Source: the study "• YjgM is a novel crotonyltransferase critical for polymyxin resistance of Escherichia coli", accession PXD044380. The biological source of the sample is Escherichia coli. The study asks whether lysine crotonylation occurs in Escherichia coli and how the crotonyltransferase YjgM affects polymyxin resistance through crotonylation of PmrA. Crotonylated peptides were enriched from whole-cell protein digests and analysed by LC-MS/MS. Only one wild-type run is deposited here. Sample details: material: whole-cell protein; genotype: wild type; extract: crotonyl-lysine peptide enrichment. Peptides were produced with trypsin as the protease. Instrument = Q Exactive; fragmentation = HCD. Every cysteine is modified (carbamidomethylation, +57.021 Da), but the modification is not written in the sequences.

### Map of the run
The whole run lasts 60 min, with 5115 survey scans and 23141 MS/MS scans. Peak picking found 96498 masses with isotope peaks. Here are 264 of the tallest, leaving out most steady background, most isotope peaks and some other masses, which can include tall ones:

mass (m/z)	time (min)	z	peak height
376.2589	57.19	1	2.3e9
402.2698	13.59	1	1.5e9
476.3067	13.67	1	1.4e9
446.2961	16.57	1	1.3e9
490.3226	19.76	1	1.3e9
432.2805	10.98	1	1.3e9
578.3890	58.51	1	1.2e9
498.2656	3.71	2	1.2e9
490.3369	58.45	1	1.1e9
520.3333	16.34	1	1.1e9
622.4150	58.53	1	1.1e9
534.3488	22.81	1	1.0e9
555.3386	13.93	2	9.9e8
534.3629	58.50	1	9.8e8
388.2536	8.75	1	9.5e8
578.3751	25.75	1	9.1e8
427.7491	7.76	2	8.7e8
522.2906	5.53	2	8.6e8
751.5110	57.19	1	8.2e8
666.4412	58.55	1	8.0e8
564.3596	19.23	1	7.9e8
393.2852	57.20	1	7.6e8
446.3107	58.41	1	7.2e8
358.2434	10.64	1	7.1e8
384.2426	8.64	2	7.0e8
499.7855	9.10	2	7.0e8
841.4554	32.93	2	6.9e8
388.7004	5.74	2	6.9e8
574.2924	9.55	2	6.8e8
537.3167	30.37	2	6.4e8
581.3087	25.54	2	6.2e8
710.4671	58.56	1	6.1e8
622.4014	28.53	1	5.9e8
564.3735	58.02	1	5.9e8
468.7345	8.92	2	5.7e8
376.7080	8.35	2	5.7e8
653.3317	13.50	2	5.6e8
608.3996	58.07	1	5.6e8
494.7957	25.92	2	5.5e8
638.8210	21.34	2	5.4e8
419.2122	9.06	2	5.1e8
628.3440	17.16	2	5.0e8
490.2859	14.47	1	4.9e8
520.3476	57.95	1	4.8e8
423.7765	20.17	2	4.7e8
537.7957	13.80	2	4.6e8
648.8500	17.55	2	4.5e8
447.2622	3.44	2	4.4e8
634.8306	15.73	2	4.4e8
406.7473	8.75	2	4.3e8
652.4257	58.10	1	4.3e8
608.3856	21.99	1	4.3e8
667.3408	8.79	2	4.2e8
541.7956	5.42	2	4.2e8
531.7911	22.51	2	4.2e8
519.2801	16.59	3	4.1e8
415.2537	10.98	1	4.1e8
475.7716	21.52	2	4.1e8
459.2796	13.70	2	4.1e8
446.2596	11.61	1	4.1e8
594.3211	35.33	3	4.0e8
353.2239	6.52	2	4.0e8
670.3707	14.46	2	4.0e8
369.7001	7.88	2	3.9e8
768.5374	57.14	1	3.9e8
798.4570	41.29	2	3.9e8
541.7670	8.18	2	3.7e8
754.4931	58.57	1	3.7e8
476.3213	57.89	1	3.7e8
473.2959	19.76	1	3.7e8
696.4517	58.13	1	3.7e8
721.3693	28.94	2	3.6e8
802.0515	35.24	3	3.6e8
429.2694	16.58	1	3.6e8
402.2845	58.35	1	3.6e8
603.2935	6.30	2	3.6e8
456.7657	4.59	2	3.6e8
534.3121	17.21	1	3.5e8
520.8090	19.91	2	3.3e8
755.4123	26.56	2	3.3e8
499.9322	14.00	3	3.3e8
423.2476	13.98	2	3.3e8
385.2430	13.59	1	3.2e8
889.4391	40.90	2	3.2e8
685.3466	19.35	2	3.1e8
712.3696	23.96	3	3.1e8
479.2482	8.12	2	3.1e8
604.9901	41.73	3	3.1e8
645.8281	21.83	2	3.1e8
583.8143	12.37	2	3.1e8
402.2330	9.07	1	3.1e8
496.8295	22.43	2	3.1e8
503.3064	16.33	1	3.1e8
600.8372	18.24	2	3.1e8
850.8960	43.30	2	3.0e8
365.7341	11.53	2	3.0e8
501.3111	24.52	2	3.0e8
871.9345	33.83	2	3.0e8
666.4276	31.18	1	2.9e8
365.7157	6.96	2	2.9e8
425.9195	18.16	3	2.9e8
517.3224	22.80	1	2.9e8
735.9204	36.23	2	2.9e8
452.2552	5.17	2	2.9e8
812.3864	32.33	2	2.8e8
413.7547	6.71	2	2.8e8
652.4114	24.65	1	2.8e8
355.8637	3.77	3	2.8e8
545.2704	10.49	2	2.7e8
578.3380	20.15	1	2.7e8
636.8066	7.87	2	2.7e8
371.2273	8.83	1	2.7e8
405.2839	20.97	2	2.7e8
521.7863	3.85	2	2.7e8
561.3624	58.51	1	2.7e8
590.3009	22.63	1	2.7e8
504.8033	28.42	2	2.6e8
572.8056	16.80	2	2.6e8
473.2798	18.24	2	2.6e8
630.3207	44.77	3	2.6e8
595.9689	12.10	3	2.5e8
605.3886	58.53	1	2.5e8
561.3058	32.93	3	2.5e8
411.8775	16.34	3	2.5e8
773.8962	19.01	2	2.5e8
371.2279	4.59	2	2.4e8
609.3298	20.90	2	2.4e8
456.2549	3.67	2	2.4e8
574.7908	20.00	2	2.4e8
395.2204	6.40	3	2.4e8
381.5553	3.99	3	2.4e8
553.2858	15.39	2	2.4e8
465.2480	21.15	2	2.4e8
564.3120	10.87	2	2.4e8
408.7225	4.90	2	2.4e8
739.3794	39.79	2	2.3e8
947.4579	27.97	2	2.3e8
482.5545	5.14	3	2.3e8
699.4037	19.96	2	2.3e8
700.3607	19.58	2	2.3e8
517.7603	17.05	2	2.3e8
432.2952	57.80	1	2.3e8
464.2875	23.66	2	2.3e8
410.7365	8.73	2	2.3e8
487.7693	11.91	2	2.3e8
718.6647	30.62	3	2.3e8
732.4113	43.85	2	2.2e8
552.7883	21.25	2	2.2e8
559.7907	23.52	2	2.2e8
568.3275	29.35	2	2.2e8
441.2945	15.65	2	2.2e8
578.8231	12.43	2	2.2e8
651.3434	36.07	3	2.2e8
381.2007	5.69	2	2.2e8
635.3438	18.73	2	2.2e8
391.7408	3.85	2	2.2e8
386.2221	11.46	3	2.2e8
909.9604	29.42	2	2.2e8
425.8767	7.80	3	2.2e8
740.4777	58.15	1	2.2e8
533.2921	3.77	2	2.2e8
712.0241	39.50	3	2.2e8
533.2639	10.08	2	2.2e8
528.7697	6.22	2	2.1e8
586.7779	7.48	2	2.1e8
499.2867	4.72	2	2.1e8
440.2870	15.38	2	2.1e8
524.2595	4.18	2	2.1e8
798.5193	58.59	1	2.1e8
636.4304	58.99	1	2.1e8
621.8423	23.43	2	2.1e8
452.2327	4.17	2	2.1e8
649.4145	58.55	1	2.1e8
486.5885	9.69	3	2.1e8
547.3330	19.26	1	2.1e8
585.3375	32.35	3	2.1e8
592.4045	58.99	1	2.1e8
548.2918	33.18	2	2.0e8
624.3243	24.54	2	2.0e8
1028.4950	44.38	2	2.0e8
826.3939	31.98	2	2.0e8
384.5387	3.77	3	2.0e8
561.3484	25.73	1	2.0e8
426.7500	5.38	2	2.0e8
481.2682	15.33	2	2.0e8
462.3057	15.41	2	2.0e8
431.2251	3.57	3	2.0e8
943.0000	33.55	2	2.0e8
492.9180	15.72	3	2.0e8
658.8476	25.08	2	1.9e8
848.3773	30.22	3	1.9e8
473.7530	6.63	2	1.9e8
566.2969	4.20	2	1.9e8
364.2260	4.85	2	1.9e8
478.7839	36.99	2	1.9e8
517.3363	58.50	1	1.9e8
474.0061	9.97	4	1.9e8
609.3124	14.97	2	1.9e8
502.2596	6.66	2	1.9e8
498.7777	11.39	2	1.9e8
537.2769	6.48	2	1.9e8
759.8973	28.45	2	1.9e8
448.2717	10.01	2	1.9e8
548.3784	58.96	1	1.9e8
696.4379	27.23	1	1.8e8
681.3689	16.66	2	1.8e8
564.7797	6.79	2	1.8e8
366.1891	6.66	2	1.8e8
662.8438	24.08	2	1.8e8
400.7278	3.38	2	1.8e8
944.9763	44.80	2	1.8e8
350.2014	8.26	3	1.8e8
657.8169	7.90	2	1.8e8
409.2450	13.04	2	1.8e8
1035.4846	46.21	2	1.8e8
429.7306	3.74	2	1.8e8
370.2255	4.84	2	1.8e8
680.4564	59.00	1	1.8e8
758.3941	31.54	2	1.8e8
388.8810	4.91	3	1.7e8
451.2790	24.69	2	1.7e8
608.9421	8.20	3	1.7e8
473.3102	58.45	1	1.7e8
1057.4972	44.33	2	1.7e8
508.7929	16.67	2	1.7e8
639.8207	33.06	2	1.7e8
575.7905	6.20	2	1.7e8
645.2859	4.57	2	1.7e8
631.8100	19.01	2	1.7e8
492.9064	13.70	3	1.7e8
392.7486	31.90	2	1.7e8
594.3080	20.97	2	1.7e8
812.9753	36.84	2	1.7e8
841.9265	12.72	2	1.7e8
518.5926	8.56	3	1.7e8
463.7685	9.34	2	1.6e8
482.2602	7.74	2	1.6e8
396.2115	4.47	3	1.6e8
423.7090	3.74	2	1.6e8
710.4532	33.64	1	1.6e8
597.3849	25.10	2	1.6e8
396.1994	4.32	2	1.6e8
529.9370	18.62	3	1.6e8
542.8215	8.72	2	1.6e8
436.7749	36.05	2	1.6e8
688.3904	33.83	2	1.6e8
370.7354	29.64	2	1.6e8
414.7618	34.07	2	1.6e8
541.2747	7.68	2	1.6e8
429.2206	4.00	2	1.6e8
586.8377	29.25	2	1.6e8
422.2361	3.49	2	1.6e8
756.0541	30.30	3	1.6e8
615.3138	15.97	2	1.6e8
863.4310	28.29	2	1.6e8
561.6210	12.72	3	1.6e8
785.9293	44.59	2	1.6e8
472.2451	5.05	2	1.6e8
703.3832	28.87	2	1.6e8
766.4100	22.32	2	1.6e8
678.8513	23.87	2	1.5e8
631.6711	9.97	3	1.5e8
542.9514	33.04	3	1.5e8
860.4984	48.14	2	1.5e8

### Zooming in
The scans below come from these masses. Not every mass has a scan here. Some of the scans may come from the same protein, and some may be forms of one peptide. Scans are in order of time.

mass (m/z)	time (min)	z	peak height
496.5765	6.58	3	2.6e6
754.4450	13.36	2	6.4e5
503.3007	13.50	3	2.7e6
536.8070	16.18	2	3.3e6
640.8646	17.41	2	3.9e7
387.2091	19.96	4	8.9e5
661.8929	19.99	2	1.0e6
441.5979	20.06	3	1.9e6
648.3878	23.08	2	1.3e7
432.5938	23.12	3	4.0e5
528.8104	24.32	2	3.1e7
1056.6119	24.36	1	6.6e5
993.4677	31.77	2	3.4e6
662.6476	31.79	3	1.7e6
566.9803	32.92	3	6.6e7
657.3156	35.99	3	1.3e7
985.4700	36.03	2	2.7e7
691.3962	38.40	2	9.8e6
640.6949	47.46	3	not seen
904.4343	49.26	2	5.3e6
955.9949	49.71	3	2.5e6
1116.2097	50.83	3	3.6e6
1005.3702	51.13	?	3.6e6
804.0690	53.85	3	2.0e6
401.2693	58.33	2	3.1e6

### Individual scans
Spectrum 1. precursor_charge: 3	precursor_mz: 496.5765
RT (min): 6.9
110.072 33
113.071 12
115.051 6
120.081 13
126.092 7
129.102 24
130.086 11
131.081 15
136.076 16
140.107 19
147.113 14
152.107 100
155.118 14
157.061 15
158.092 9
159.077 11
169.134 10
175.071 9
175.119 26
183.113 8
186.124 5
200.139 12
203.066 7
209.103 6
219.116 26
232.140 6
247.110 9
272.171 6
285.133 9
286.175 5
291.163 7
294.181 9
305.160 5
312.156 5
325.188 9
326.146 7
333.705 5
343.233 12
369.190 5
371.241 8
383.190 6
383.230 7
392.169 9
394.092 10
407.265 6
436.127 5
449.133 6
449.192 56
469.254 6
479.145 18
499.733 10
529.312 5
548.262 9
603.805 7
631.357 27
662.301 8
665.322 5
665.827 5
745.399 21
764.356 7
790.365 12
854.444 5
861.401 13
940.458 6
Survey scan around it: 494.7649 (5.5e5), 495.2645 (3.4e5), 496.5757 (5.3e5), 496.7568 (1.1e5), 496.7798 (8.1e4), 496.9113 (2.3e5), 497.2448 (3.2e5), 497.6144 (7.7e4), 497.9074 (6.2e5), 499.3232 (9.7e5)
Proposed peptide: unknown

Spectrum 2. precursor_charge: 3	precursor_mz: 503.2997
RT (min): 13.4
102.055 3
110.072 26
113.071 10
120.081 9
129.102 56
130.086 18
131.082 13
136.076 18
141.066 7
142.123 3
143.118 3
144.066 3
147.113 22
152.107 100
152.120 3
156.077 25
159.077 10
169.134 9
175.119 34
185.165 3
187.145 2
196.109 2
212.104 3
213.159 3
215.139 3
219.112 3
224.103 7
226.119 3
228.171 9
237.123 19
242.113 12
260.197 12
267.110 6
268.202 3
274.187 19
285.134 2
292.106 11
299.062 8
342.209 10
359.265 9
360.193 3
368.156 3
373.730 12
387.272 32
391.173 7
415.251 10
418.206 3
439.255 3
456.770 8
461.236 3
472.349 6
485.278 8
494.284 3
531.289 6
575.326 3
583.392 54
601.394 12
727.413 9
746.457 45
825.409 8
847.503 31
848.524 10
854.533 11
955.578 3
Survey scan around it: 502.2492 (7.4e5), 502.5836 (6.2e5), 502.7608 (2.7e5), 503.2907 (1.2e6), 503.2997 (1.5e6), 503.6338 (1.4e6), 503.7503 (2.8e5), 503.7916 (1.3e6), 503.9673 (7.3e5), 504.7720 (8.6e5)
Proposed peptide: VKNPNTGK[+68.0262]EIVIK (firm)
Protein: Isocitrate dehydrogenase [NADP] (icd, P08200)
Peak identities: 102.055 (E immonium); 129.102 (y1-H2O); 130.086 (y1-NH3); 147.113 (y1); 228.171 (b2); 260.197 (y2); 342.209 (b3); 359.265 (y3); 439.255 (internal K[+68.0262]EI); 472.349 (y4); 601.394 (y5); 854.533 (y7); 955.578 (y8)

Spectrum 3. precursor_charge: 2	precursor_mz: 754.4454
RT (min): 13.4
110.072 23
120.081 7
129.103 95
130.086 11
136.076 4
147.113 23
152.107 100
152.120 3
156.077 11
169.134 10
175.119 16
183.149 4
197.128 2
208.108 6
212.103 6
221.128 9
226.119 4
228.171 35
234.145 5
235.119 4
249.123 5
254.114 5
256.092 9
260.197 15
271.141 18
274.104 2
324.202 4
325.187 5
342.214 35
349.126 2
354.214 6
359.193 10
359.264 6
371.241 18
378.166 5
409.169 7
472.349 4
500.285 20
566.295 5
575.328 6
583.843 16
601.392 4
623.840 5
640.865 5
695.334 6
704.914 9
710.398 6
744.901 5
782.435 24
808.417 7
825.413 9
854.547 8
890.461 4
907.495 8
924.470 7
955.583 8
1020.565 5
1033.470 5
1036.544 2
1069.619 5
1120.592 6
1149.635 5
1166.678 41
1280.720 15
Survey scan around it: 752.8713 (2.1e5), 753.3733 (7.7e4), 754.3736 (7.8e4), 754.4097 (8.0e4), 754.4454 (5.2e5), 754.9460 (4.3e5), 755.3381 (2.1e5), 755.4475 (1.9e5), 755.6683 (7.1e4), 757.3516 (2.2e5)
The same neutral mass as scan 2, at another charge and at about the same time. The peaks in common include that scan's b2, b3, y1, y2, y3, y4, y5 and y8.
Proposed peptide: VKNPNTGK[+68.0262]EIVIK (firm)
Protein: Isocitrate dehydrogenase [NADP] (icd, P08200)
Peak identities: 129.103 (y1-H2O); 130.086 (y1-NH3); 147.113 (y1); 228.171 (b2); 260.197 (y2); 324.202 (b3-H2O); 325.187 (b3-NH3); 342.214 (b3); 359.264 (y3); 472.349 (y4); 566.295 (internal PNTGK[+68.0262]); 583.843 (y10(2+)); 601.392 (y5); 640.865 (y11(2+)); 695.334 (internal PNTGK[+68.0262]E); 704.914 (y12(2+)); 907.495 (b8); 955.583 (y8); 1036.544 (b9); 1069.619 (y9); 1149.635 (b10); 1166.678 (y10); 1280.720 (y11)

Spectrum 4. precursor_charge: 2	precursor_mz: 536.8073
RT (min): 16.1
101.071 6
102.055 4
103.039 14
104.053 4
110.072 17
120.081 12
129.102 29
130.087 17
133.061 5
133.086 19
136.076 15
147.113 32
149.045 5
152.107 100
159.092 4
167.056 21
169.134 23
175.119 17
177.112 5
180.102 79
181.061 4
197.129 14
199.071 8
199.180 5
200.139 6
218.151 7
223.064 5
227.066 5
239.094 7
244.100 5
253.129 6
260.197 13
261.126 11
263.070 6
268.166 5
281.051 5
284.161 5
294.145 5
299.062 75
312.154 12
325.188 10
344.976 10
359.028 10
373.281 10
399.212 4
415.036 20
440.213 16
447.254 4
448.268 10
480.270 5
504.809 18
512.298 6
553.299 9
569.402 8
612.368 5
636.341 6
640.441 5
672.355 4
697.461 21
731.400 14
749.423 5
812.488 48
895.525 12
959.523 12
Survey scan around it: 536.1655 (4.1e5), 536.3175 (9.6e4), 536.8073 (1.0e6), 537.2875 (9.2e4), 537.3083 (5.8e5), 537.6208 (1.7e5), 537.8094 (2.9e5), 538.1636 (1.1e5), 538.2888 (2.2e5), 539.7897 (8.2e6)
Proposed peptide: LM[+15.9949]DGAK[+68.0262]LLK (firm)
Protein: Isocitrate dehydrogenase [NADP] (icd, P08200)
Peak identities: 104.053 (M immonium); 129.102 (y1-H2O); 130.087 (y1-NH3); 147.113 (y1); 197.129 (b2-CH4SO); 260.197 (y2); 261.126 (b2); 312.154 (b3-CH4SO); 325.188 (internal GAK[+68.0262]); 373.281 (y3); 440.213 (b5-CH4SO); 448.268 (y8-CH4SO(2+)); 480.270 (y8(2+)); 504.809 (precursor-CH4SO(2+)); 569.402 (y4); 640.441 (y5); 697.461 (y6); 749.423 (b7-CH4SO); 812.488 (y7); 895.525 (y8-CH4SO); 959.523 (y8)

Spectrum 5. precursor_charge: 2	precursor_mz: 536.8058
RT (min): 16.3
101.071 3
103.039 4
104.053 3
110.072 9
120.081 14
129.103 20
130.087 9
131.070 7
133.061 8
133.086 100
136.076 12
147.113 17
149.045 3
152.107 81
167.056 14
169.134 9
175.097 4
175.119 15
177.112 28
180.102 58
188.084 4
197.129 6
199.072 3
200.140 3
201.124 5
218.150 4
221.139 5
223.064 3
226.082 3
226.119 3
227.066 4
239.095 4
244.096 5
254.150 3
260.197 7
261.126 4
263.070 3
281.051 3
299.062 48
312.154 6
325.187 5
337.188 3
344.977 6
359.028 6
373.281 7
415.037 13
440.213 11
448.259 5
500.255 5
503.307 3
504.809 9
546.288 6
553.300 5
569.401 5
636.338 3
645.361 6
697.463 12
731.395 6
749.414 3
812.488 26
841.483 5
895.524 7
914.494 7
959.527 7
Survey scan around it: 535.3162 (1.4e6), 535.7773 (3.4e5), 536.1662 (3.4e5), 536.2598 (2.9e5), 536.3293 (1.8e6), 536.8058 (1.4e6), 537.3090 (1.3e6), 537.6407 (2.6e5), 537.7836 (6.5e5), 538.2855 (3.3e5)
The same precursor as scan 4 and at about the same time. Shared peaks include that scan's b2, y1, y2, y3, y4, y6, y7 and y8.
Proposed peptide: LM[+15.9949]DGAK[+68.0262]LLK (good)
Protein: Isocitrate dehydrogenase [NADP] (icd, P08200)
Peak identities: 104.053 (M immonium); 129.103 (y1-H2O); 130.087 (y1-NH3); 147.113 (y1); 197.129 (b2-CH4SO); 260.197 (y2); 261.126 (b2); 312.154 (b3-CH4SO); 373.281 (y3); 440.213 (b5-CH4SO); 504.809 (precursor-CH4SO(2+)); 569.401 (y4); 636.338 (b6-CH4SO); 697.463 (y6); 812.488 (y7); 895.524 (y8-CH4SO); 959.527 (y8)

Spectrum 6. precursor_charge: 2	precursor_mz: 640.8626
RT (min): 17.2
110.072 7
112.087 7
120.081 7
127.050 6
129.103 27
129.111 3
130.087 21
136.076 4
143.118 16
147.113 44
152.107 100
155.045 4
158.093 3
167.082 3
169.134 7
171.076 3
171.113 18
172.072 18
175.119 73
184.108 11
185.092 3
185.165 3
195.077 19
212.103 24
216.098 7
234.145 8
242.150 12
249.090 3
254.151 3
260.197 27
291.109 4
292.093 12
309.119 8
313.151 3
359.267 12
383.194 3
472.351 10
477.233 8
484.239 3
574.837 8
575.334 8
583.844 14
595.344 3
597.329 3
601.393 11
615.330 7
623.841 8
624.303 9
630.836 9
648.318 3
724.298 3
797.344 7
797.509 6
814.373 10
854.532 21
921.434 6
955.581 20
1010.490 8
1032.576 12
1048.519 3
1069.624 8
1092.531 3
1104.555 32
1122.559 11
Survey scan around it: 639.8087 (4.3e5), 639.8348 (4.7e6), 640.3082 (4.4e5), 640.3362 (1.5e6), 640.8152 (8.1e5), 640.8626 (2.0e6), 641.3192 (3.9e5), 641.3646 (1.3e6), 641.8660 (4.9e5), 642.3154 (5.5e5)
Relative to scan 3, this peptide measures about 227.17 Da lighter. Shared peaks include that scan's y1, y2, y3, y4, y5, y8, y9 and y10(2+).
Proposed peptide: NPNTGK[+68.0262]EIVIK (firm)
Protein: Isocitrate dehydrogenase [NADP] (icd, P08200)
Peak identities: 129.103 (y1-H2O); 130.087 (y1-NH3); 147.113 (y1); 184.108 (a2); 195.077 (b2-NH3); 212.103 (b2); 260.197 (y2); 309.119 (b3-NH3); 313.151 (internal PNT); 359.267 (y3); 383.194 (internal GK[+68.0262]E); 472.351 (y4); 484.239 (internal TGK[+68.0262]E); 574.837 (y10-H2O(2+)); 575.334 (y10-NH3(2+)); 583.844 (y10(2+)); 601.393 (y5); 797.509 (y6); 854.532 (y7); 955.581 (y8); 1069.624 (y9)

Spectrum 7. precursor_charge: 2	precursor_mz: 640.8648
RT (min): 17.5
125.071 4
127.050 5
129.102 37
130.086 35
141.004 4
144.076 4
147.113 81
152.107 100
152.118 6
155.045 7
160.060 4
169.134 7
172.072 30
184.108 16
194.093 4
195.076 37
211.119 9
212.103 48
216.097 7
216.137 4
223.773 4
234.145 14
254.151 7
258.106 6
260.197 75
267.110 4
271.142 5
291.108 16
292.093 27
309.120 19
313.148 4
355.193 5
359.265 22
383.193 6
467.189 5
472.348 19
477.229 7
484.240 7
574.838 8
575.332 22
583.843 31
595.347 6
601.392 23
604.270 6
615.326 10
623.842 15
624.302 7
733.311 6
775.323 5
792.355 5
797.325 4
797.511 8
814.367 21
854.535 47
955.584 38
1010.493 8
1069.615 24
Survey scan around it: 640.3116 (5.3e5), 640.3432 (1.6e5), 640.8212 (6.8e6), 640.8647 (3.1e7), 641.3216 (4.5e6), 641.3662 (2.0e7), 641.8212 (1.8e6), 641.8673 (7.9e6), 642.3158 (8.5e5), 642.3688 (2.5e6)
The same precursor as scan 6 and at about the same time. Shared peaks include that scan's y2, y3, y4, y5, y6, y7, y8 and y10(2+).
Proposed peptide: NPNTGK[+68.0262]EIVIK (firm)
Protein: Isocitrate dehydrogenase [NADP] (icd, P08200)
Peak identities: 129.102 (y1-H2O); 130.086 (y1-NH3); 147.113 (y1); 184.108 (a2); 194.093 (b2-H2O); 195.076 (b2-NH3); 212.103 (b2); 216.097 (internal NT); 254.151 (internal GK[+68.0262]); 260.197 (y2); 309.120 (b3-NH3); 313.148 (internal PNT); 359.265 (y3); 383.193 (internal GK[+68.0262]E); 467.189 (b5-NH3); 472.348 (y4); 484.240 (internal TGK[+68.0262]E); 574.838 (y10-H2O(2+)); 575.332 (y10-NH3(2+)); 583.843 (y10(2+)); 601.392 (y5); 792.355 (b7-NH3); 797.511 (y6); 854.535 (y7); 955.584 (y8)

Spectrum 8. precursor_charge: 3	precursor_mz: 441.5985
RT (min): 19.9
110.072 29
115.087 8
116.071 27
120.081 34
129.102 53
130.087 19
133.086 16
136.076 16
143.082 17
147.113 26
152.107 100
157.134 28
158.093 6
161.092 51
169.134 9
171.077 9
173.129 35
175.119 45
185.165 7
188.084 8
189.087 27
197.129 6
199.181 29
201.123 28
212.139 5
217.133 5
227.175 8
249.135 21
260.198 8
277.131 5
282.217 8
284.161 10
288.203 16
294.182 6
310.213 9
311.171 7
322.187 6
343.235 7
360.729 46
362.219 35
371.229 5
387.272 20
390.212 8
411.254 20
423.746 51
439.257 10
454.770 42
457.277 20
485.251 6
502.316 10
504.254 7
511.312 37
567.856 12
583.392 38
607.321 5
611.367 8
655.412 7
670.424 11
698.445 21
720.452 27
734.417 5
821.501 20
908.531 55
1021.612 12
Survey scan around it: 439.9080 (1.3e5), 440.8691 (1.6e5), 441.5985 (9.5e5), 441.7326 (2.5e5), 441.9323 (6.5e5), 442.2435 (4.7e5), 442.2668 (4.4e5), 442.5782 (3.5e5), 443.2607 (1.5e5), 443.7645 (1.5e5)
Proposed peptide: TSLLSTHK[+68.0262]VLR (firm)
Protein: Modulator of FtsH protease YccA (yccA, P0AAC6)
Peak identities: 110.072 (H immonium); 158.093 (y1-NH3); 161.092 (a2); 171.077 (b2-H2O); 173.129 (internal SL-CO); 175.119 (y1); 189.087 (b2); 199.181 (internal LL-CO); 201.123 (internal SL); 227.175 (internal LL); 284.161 (b3-H2O); 288.203 (y2); 360.729 (y5(2+)); 387.272 (y3); 411.254 (y6(2+)); 454.770 (y7(2+)); 511.312 (y8(2+)); 567.856 (y9(2+)); 583.392 (y4); 611.367 (y10(2+)); 720.452 (y5); 821.501 (y6); 908.531 (y7); 1021.612 (y8)

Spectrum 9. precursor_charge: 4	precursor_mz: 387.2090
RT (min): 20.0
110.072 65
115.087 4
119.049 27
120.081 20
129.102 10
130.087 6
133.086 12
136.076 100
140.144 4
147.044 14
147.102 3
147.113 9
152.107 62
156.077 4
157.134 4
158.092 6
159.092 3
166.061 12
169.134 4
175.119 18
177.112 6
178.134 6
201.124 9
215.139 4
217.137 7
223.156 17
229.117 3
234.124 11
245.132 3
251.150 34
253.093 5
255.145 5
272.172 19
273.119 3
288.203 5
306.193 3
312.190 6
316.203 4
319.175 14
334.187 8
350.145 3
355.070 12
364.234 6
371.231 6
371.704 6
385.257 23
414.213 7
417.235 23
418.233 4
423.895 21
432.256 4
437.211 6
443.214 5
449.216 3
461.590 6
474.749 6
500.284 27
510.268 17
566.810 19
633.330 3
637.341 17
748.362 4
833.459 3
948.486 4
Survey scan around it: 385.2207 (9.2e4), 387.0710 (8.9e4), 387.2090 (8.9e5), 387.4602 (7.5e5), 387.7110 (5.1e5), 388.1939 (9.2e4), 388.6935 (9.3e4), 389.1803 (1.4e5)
Proposed peptide: YLHLADK[+68.0262]HDLPR (firm)
Protein: Protein tas (tas, P0A9T4)
Peak identities: 110.072 (H immonium); 136.076 (Y immonium); 158.092 (y1-NH3); 175.119 (y1); 201.124 (internal DL-CO); 223.156 (internal LH-CO); 229.117 (internal DL); 251.150 (internal LH); 253.093 (internal HD); 255.145 (y2-NH3); 272.172 (y2); 306.193 (internal K[+68.0262]H-CO); 319.175 (y5(2+)); 334.187 (internal K[+68.0262]H); 364.234 (internal LHL); 385.257 (y3); 414.213 (b3); 417.235 (y6(2+)); 423.895 (y10(3+)); 449.216 (internal DK[+68.0262]H); 461.590 (y11(3+)); 474.749 (y7(2+)); 500.284 (y4); 510.268 (y8(2+)); 566.810 (y9(2+)); 637.341 (y5); 833.459 (y6); 948.486 (y7)

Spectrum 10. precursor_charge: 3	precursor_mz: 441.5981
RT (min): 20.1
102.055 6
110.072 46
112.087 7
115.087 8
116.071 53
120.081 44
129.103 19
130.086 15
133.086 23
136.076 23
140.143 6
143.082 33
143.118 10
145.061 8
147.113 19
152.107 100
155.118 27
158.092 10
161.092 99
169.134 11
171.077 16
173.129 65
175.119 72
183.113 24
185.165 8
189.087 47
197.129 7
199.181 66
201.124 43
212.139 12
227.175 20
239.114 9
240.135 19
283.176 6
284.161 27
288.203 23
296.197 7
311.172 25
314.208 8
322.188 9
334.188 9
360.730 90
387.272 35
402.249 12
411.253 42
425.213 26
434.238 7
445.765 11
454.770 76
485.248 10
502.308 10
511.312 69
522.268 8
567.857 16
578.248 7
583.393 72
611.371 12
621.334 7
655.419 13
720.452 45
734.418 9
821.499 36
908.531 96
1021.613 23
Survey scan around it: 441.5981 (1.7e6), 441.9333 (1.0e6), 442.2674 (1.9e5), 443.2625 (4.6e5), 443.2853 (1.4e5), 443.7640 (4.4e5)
Same precursor as scan 8 and at about the same time. Recurring here: scan 8's y6, y6(2+), y7, y7(2+), y8, y8(2+), y9(2+) and y10(2+).
Proposed peptide: TSLLSTHK[+68.0262]VLR (firm)
Protein: Modulator of FtsH protease YccA (yccA, P0AAC6)
Peak identities: 110.072 (H immonium); 112.087 (R-NH3 immonium); 158.092 (y1-NH3); 161.092 (a2); 171.077 (b2-H2O); 173.129 (internal SL-CO); 175.119 (y1); 183.113 (internal SL-H2O); 189.087 (b2); 199.181 (internal LL-CO); 201.124 (internal SL); 227.175 (internal LL); 239.114 (internal TH); 284.161 (b3-H2O); 288.203 (y2); 296.197 (internal K[+68.0262]V); 314.208 (internal SLL); 334.188 (internal HK[+68.0262]); 360.730 (y5(2+)); 387.272 (y3); 402.249 (y6-H2O(2+)); 411.253 (y6(2+)); 445.765 (y7-H2O(2+)); 454.770 (y7(2+)); 502.308 (y8-H2O(2+)); 511.312 (y8(2+)); 522.268 (internal STHK[+68.0262]); 567.857 (y9(2+)); 583.393 (y4); 611.371 (y10(2+)); 720.452 (y5); 821.499 (y6); 908.531 (y7); 1021.613 (y8)

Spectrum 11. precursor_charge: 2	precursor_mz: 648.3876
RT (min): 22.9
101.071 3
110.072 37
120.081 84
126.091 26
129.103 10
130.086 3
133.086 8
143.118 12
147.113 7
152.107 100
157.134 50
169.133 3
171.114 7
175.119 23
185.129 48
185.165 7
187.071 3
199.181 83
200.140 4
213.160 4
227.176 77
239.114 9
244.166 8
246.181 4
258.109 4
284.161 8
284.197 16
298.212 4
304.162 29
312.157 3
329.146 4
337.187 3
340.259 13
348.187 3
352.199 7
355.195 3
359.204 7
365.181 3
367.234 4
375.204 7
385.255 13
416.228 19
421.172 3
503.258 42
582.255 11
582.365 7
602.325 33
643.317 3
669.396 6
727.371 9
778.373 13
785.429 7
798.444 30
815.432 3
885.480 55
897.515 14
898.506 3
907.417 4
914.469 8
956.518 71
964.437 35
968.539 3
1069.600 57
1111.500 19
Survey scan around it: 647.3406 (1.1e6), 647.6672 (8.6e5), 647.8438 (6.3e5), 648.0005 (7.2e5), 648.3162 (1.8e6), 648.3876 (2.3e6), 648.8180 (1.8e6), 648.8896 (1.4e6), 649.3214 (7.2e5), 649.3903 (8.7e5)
Proposed peptide: LIIASK[+68.0262]VSGPSR (firm)
Protein: Protein tas (tas, P0A9T4)
Peak identities: 157.134 (internal IA-CO); 175.119 (y1); 185.129 (internal IA); 199.181 (a2); 227.176 (b2); 284.161 (internal SK[+68.0262]); 298.212 (internal IIA); 329.146 (internal SGPS); 337.187 (internal ASK[+68.0262]-H2O); 340.259 (b3); 355.195 (internal ASK[+68.0262]); 359.204 (y3); 416.228 (y4); 503.258 (y5); 602.325 (y6); 798.444 (y7); 885.480 (y8); 956.518 (y9); 1069.600 (y10)

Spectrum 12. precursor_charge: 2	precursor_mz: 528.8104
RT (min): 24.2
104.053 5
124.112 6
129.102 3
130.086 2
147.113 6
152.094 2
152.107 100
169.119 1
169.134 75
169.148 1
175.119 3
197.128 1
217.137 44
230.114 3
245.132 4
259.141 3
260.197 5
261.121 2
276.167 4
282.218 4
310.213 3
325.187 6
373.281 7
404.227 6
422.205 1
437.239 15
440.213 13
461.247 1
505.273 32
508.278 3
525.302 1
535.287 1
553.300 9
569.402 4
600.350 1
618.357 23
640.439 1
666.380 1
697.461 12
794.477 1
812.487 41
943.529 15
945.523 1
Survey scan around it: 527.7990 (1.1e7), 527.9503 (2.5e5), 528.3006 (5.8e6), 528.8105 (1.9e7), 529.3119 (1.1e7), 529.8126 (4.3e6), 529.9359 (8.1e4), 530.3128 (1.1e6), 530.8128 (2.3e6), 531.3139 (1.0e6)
Compared with scan 5, this peptide measures about 15.99 Da lighter. Recurring here: that scan's y1, y2, y3, y4, y6 and y7. Moved by the same mass: scan 5's b2 to 245.132, y8 to 943.529.
Proposed peptide: LMDGAK[+68.0262]LLK (firm)
Protein: Isocitrate dehydrogenase [NADP] (icd, P08200)
Peak identities: 104.053 (M immonium); 129.102 (y1-H2O); 130.086 (y1-NH3); 147.113 (y1); 217.137 (a2); 245.132 (b2); 260.197 (y2); 325.187 (internal GAK[+68.0262]); 373.281 (y3); 440.213 (internal DGAK[+68.0262]); 569.402 (y4); 640.439 (y5); 697.461 (y6); 794.477 (y7-H2O); 812.487 (y7); 943.529 (y8)

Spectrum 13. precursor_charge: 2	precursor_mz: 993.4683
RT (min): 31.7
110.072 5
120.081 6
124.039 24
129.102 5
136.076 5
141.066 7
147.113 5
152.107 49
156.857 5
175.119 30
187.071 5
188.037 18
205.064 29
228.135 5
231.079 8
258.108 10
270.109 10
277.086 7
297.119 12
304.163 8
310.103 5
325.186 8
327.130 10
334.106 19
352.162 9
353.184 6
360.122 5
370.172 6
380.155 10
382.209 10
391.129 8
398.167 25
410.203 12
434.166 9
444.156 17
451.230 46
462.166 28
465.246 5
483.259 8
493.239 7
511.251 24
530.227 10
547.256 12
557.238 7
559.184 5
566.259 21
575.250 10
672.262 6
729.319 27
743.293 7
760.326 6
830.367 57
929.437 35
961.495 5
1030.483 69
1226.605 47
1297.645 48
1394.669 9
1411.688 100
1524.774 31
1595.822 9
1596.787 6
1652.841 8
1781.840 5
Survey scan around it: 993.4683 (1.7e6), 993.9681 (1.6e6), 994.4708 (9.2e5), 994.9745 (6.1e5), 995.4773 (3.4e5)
Proposed peptide: GM[+15.9949]EGAINAK[+68.0262]TVTYDFER (firm)
Protein: Isocitrate dehydrogenase [NADP] (icd, P08200)
Peak identities: 120.081 (F immonium); 136.076 (Y immonium); 141.066 (b2-CH4SO); 175.119 (y1); 187.071 (internal EG); 205.064 (b2); 228.135 (internal IN); 258.108 (internal EGA); 270.109 (b3-CH4SO); 277.086 (internal M[+15.9949]E); 304.163 (y2); 327.130 (b4-CH4SO); 334.106 (b3); 382.209 (internal NAK[+68.0262]); 391.129 (b4); 398.167 (b5-CH4SO); 444.156 (b5-H2O); 451.230 (y3); 462.166 (b5); 483.259 (internal NAK[+68.0262]T); 511.251 (b6-CH4SO); 547.256 (a6); 557.238 (b6-H2O); 566.259 (y4); 575.250 (b6); 672.262 (b7-NH3); 729.319 (y5); 760.326 (b8); 830.367 (y6); 929.437 (y7); 1030.483 (y8); 1226.605 (y9); 1297.645 (y10); 1394.669 (y11-NH3); 1411.688 (y11); 1524.774 (y12); 1595.822 (y13); 1652.841 (y14)

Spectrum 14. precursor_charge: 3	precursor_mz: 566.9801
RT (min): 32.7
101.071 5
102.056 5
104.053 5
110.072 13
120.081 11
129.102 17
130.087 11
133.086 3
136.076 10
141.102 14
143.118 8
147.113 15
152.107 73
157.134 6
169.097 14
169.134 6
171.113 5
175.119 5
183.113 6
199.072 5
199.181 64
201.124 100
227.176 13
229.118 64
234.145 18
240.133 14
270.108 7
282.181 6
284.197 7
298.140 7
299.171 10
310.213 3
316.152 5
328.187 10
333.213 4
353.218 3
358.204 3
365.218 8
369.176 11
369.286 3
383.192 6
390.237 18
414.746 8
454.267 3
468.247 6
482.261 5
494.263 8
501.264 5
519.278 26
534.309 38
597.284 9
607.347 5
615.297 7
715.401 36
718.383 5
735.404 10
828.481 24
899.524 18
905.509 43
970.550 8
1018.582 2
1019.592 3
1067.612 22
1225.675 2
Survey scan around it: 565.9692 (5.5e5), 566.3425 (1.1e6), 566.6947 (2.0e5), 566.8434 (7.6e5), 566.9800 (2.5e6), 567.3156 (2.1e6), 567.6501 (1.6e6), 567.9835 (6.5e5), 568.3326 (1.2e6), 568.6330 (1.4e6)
Proposed peptide: no reliable match

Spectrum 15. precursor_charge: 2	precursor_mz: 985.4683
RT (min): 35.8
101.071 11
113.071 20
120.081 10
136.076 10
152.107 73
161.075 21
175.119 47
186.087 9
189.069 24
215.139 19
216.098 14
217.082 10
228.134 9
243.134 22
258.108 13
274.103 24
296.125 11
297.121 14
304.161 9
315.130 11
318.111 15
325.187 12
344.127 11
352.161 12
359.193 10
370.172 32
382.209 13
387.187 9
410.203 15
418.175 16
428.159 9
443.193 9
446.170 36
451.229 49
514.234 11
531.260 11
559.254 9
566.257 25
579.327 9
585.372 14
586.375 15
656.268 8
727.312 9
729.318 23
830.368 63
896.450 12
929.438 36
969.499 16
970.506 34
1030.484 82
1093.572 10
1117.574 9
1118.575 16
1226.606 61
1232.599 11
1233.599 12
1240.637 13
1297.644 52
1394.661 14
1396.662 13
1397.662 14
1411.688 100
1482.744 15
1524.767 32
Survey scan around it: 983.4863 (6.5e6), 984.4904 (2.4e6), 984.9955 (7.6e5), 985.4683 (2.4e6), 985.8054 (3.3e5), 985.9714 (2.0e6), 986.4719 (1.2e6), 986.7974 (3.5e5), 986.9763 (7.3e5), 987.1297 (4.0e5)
Relative to scan 13, this peptide measures about 16.00 Da lighter. The peaks in common include scan 13's y5, y6, y7, y8, y9, y10, y11 and y12. Shifted by that mass: that scan's b2 to 189.069, b3 to 318.111, b5 to 446.170, b6 to 559.254.
Proposed peptide: GMEGAINAK[+68.0262]TVTYDFER (firm)
Protein: Isocitrate dehydrogenase [NADP] (icd, P08200)
Peak identities: 120.081 (F immonium); 136.076 (Y immonium); 161.075 (a2); 175.119 (y1); 186.087 (internal NA); 189.069 (b2); 228.134 (internal IN); 258.108 (internal EGA); 304.161 (y2); 318.111 (b3); 382.209 (internal NAK[+68.0262]); 418.175 (a5); 428.159 (b5-H2O); 446.170 (b5); 451.229 (y3); 531.260 (a6); 559.254 (b6); 566.257 (y4); 656.268 (b7-NH3); 727.312 (b8-NH3); 729.318 (y5); 830.368 (y6); 929.438 (y7); 1030.484 (y8); 1226.606 (y9); 1297.644 (y10); 1394.661 (y11-NH3); 1411.688 (y11); 1524.767 (y12)

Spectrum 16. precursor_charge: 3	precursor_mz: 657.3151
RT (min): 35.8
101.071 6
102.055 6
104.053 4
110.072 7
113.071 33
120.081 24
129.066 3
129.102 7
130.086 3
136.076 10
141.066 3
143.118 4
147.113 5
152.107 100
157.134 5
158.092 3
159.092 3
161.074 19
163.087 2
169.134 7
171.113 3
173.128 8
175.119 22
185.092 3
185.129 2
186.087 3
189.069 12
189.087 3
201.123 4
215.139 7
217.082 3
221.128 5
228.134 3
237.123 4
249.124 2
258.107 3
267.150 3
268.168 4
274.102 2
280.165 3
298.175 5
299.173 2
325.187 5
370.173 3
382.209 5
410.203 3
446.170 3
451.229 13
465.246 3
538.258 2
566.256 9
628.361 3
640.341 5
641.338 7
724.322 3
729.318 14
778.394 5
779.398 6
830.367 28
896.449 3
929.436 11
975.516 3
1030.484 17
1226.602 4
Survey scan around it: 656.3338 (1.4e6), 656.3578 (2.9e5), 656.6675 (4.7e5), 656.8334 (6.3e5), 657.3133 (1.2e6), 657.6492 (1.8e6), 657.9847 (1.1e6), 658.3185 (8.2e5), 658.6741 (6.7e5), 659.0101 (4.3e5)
Same neutral mass as scan 15, in a different charge state and at about the same time. Recurring here: scan 15's y1, y3, y4, y5, y6, y7, y8 and y9.
Proposed peptide: GMEGAINAK[+68.0262]TVTYDFER (firm)
Protein: Isocitrate dehydrogenase [NADP] (icd, P08200)
Peak identities: 102.055 (E immonium); 104.053 (M immonium); 120.081 (F immonium); 136.076 (Y immonium); 158.092 (y1-NH3); 161.074 (a2); 175.119 (y1); 189.069 (b2); 258.107 (internal EGA); 299.173 (internal AIN); 382.209 (internal NAK[+68.0262]); 446.170 (b5); 451.229 (y3); 566.256 (y4); 729.318 (y5); 830.367 (y6); 929.436 (y7); 1030.484 (y8); 1226.602 (y9)

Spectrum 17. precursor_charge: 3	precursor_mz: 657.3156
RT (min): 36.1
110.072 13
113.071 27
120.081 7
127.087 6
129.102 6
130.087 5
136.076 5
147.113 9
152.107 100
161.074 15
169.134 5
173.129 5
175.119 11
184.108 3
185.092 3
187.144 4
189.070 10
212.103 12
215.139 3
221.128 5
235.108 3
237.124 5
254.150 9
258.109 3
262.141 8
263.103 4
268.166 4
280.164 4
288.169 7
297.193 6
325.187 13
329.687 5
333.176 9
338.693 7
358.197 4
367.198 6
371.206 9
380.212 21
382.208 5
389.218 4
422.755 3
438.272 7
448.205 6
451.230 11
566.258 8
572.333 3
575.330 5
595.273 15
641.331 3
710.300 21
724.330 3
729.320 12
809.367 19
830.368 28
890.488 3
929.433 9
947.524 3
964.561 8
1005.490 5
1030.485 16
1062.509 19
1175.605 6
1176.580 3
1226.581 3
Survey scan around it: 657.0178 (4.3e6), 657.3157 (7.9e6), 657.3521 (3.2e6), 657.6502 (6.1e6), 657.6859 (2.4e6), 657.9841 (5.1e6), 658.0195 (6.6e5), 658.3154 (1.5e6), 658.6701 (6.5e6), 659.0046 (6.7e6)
The same precursor as scan 16 and at about the same time. The peaks in common include scan 16's b2, y1, y3, y4, y5, y6, y7 and y8.
Proposed peptide: GMEGAINAK[+68.0262]TVTYDFER (firm)
Protein: Isocitrate dehydrogenase [NADP] (icd, P08200)
Peak identities: 120.081 (F immonium); 136.076 (Y immonium); 161.074 (a2); 175.119 (y1); 189.070 (b2); 258.109 (internal EGA); 382.208 (internal NAK[+68.0262]); 451.230 (y3); 566.258 (y4); 729.320 (y5); 830.368 (y6); 929.433 (y7); 1030.485 (y8)

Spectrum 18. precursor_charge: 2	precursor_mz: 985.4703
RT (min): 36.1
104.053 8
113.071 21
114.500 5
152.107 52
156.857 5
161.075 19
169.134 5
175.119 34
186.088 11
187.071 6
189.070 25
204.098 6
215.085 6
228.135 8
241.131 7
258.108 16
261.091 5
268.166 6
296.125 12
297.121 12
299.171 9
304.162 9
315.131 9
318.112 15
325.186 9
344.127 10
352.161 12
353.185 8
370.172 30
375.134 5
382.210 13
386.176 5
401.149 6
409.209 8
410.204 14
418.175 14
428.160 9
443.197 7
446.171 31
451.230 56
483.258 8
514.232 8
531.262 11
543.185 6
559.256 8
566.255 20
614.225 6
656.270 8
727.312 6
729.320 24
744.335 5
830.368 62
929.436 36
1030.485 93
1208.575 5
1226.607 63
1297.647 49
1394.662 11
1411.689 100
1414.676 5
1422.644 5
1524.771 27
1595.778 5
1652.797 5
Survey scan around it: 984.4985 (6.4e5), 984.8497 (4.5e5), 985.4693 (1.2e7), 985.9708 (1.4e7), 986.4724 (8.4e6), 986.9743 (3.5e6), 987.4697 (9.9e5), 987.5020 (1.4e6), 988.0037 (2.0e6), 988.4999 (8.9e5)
The same neutral mass as scan 17, at another charge and at about the same time. Recurring here: that scan's b2, y1, y3, y4, y5, y6, y7 and y8.
Proposed peptide: GMEGAINAK[+68.0262]TVTYDFER (firm)
Protein: Isocitrate dehydrogenase [NADP] (icd, P08200)
Peak identities: 104.053 (M immonium); 161.075 (a2); 175.119 (y1); 186.088 (internal NA); 187.071 (internal EG); 189.070 (b2); 228.135 (internal IN); 258.108 (internal EGA); 261.091 (internal ME); 268.166 (internal AK[+68.0262]); 299.171 (internal AIN); 304.162 (y2); 318.112 (b3); 375.134 (b4); 382.210 (internal NAK[+68.0262]); 418.175 (a5); 428.160 (b5-H2O); 446.171 (b5); 451.230 (y3); 483.258 (internal NAK[+68.0262]T); 531.262 (a6); 559.256 (b6); 566.255 (y4); 656.270 (b7-NH3); 727.312 (b8-NH3); 729.320 (y5); 744.335 (b8); 830.368 (y6); 929.436 (y7); 1030.485 (y8); 1226.607 (y9); 1297.647 (y10); 1394.662 (y11-NH3); 1411.689 (y11); 1524.771 (y12)

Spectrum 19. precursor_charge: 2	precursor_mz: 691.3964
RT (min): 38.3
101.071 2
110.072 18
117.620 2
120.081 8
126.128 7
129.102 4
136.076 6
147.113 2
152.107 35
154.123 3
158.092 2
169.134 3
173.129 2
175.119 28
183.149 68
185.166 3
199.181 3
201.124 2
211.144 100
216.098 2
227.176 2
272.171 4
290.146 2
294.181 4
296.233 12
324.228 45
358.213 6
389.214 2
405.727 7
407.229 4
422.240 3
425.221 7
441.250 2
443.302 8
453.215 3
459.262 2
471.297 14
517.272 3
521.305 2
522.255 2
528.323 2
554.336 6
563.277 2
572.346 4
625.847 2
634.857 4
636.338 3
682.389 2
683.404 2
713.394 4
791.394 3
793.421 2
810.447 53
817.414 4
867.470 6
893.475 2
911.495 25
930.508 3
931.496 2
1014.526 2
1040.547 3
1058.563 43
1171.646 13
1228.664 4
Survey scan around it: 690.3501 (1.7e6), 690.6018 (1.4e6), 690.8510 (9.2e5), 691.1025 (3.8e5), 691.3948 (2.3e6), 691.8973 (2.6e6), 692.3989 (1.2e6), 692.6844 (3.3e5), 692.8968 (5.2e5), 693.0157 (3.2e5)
Proposed peptide: no confident match

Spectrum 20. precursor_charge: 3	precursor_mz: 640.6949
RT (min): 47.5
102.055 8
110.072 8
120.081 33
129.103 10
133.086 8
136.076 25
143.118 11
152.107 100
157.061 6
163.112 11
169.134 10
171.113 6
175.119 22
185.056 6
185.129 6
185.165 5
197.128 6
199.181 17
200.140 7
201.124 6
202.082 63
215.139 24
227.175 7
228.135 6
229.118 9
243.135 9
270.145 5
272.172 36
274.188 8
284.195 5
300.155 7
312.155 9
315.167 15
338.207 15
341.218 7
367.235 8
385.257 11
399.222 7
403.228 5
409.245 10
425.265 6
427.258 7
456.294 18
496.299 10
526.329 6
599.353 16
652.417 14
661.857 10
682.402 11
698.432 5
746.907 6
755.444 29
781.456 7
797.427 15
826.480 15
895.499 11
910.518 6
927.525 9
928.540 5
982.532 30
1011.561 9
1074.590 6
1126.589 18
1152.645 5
Proposed peptide: SNIIGIK[+68.0262]DTIDSVAHLR (good)
Protein: Putative 2-dehydro-3-deoxy-D-gluconate aldolase YagE (yagE, P75682)
Peak identities: 110.072 (H immonium); 175.119 (y1); 185.056 (b2-NH3); 202.082 (b2); 284.195 (internal IIG); 315.167 (b3); 341.218 (internal NII); 367.235 (internal GIK[+68.0262]); 399.222 (y7(2+)); 425.265 (y3); 496.299 (y4); 661.857 (y11(2+)); 682.402 (y6); 746.907 (y13(2+)); 797.427 (y7); 910.518 (y8); 1011.561 (y9); 1126.589 (y10)

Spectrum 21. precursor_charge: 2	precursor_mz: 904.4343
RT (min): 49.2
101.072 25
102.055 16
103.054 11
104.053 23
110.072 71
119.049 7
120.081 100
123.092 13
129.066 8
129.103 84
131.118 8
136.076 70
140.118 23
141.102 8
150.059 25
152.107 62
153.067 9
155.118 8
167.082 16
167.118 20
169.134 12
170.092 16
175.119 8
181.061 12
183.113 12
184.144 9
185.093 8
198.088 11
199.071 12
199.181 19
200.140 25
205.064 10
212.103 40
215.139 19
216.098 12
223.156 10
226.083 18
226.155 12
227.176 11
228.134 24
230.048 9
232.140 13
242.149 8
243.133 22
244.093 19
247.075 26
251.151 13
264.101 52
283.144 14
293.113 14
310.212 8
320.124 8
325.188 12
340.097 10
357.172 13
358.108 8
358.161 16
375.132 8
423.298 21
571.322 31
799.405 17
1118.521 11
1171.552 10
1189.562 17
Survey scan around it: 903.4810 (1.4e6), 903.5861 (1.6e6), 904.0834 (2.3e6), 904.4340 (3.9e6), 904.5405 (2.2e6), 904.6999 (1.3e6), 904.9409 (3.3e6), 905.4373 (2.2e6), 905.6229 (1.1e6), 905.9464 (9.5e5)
Proposed peptide: LLK[+68.0262]CSEFGDAIIENM (good)
Protein: Isocitrate dehydrogenase [NADP] (icd, P08200)
Peak identities: 102.055 (E immonium); 104.053 (M immonium); 120.081 (F immonium); 150.059 (y1); 199.181 (a2); 227.176 (b2); 244.093 (internal GDA); 247.075 (y2-NH3); 264.101 (y2); 320.124 (internal FGD); 375.132 (y3-H2O); 423.298 (b3); 799.405 (b6); 1118.521 (b9); 1171.552 (b10-H2O); 1189.562 (b10)

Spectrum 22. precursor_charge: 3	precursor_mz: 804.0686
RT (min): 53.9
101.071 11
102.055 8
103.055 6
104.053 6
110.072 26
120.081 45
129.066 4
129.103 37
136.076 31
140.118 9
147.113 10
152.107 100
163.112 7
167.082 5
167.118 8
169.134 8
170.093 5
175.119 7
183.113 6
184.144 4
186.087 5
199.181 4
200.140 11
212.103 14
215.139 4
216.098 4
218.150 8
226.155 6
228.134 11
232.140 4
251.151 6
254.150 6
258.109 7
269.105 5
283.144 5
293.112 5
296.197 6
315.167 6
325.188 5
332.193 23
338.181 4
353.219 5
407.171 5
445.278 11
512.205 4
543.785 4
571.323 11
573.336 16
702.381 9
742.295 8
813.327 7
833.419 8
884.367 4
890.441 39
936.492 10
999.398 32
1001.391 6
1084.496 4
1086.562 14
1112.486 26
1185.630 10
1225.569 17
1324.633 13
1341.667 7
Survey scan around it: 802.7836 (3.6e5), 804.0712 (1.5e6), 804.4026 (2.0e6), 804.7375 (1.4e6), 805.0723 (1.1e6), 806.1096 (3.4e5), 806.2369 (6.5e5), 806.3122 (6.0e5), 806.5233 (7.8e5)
Proposed peptide: HMGWTEAADLIVK[+68.0262]GMEGAINAK (firm)
Protein: Isocitrate dehydrogenase [NADP] (icd, P08200)
Peak identities: 101.071 (internal GA-CO); 102.055 (E immonium); 104.053 (M immonium); 110.072 (H immonium); 129.066 (internal GA); 129.103 (y1-H2O); 147.113 (y1); 186.087 (internal NA); 200.140 (y2-H2O); 218.150 (y2); 226.155 (internal K[+68.0262]G-CO); 228.134 (internal IN); 254.150 (internal K[+68.0262]G); 258.109 (internal AAD); 269.105 (b2); 296.197 (internal VK[+68.0262]); 315.167 (y3-NH3); 332.193 (y3); 353.219 (internal VK[+68.0262]G); 407.171 (b7(2+)); 445.278 (y4); 512.205 (b4); 543.785 (y10(2+)); 573.336 (y6); 702.381 (y7); 742.295 (b6); 833.419 (y8); 884.367 (b8); 890.441 (y9); 999.398 (b9); 1086.562 (y10); 1112.486 (b10); 1185.630 (y11); 1225.569 (b11); 1324.633 (b12)

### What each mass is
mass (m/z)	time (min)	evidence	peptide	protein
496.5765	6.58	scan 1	not assigned	-
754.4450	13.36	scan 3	VKNPNTGK[+68.0262]EIVIK	icd
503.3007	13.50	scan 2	VKNPNTGK[+68.0262]EIVIK	icd
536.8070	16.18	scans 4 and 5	LM[+15.9949]DGAK[+68.0262]LLK	icd
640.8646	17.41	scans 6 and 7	NPNTGK[+68.0262]EIVIK	icd
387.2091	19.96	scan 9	YLHLADK[+68.0262]HDLPR	tas
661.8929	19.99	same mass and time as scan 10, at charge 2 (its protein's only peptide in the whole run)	TSLLSTHK[+68.0262]VLR	yccA (rests on one peptide)
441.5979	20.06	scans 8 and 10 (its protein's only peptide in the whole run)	TSLLSTHK[+68.0262]VLR	yccA (rests on one peptide)
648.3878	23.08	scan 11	LIIASK[+68.0262]VSGPSR	tas
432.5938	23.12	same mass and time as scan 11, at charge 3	LIIASK[+68.0262]VSGPSR	tas
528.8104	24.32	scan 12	LMDGAK[+68.0262]LLK	icd
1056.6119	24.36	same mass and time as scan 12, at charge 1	LMDGAK[+68.0262]LLK	icd
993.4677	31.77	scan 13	GM[+15.9949]EGAINAK[+68.0262]TVTYDFER	icd
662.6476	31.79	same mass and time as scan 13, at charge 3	GM[+15.9949]EGAINAK[+68.0262]TVTYDFER	icd
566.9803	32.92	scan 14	not assigned	-
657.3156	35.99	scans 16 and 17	GMEGAINAK[+68.0262]TVTYDFER	icd
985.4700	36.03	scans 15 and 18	GMEGAINAK[+68.0262]TVTYDFER	icd
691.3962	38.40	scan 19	not assigned	-
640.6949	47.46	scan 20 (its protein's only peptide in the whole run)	SNIIGIK[+68.0262]DTIDSVAHLR	yagE (rests on one peptide)
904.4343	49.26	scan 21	LLK[+68.0262]CSEFGDAIIENM	icd
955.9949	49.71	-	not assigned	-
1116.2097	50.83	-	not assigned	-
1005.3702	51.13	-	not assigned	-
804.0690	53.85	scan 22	HMGWTEAADLIVK[+68.0262]GMEGAINAK	icd
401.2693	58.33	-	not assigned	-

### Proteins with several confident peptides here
- Scans 2, 3, 4, 5, 6, 7, 12, 13, 15, 16, 17, 18, 21 and 22: 6 peptides of Isocitrate dehydrogenase [NADP] (icd, P08200). These scans cover residues 266-278 and 366-416 of its 416 residues.
- Scans 9 and 11: 2 peptides of Protein tas (tas, P0A9T4). These scans cover residues 82-93 and 189-200 of its 346 residues.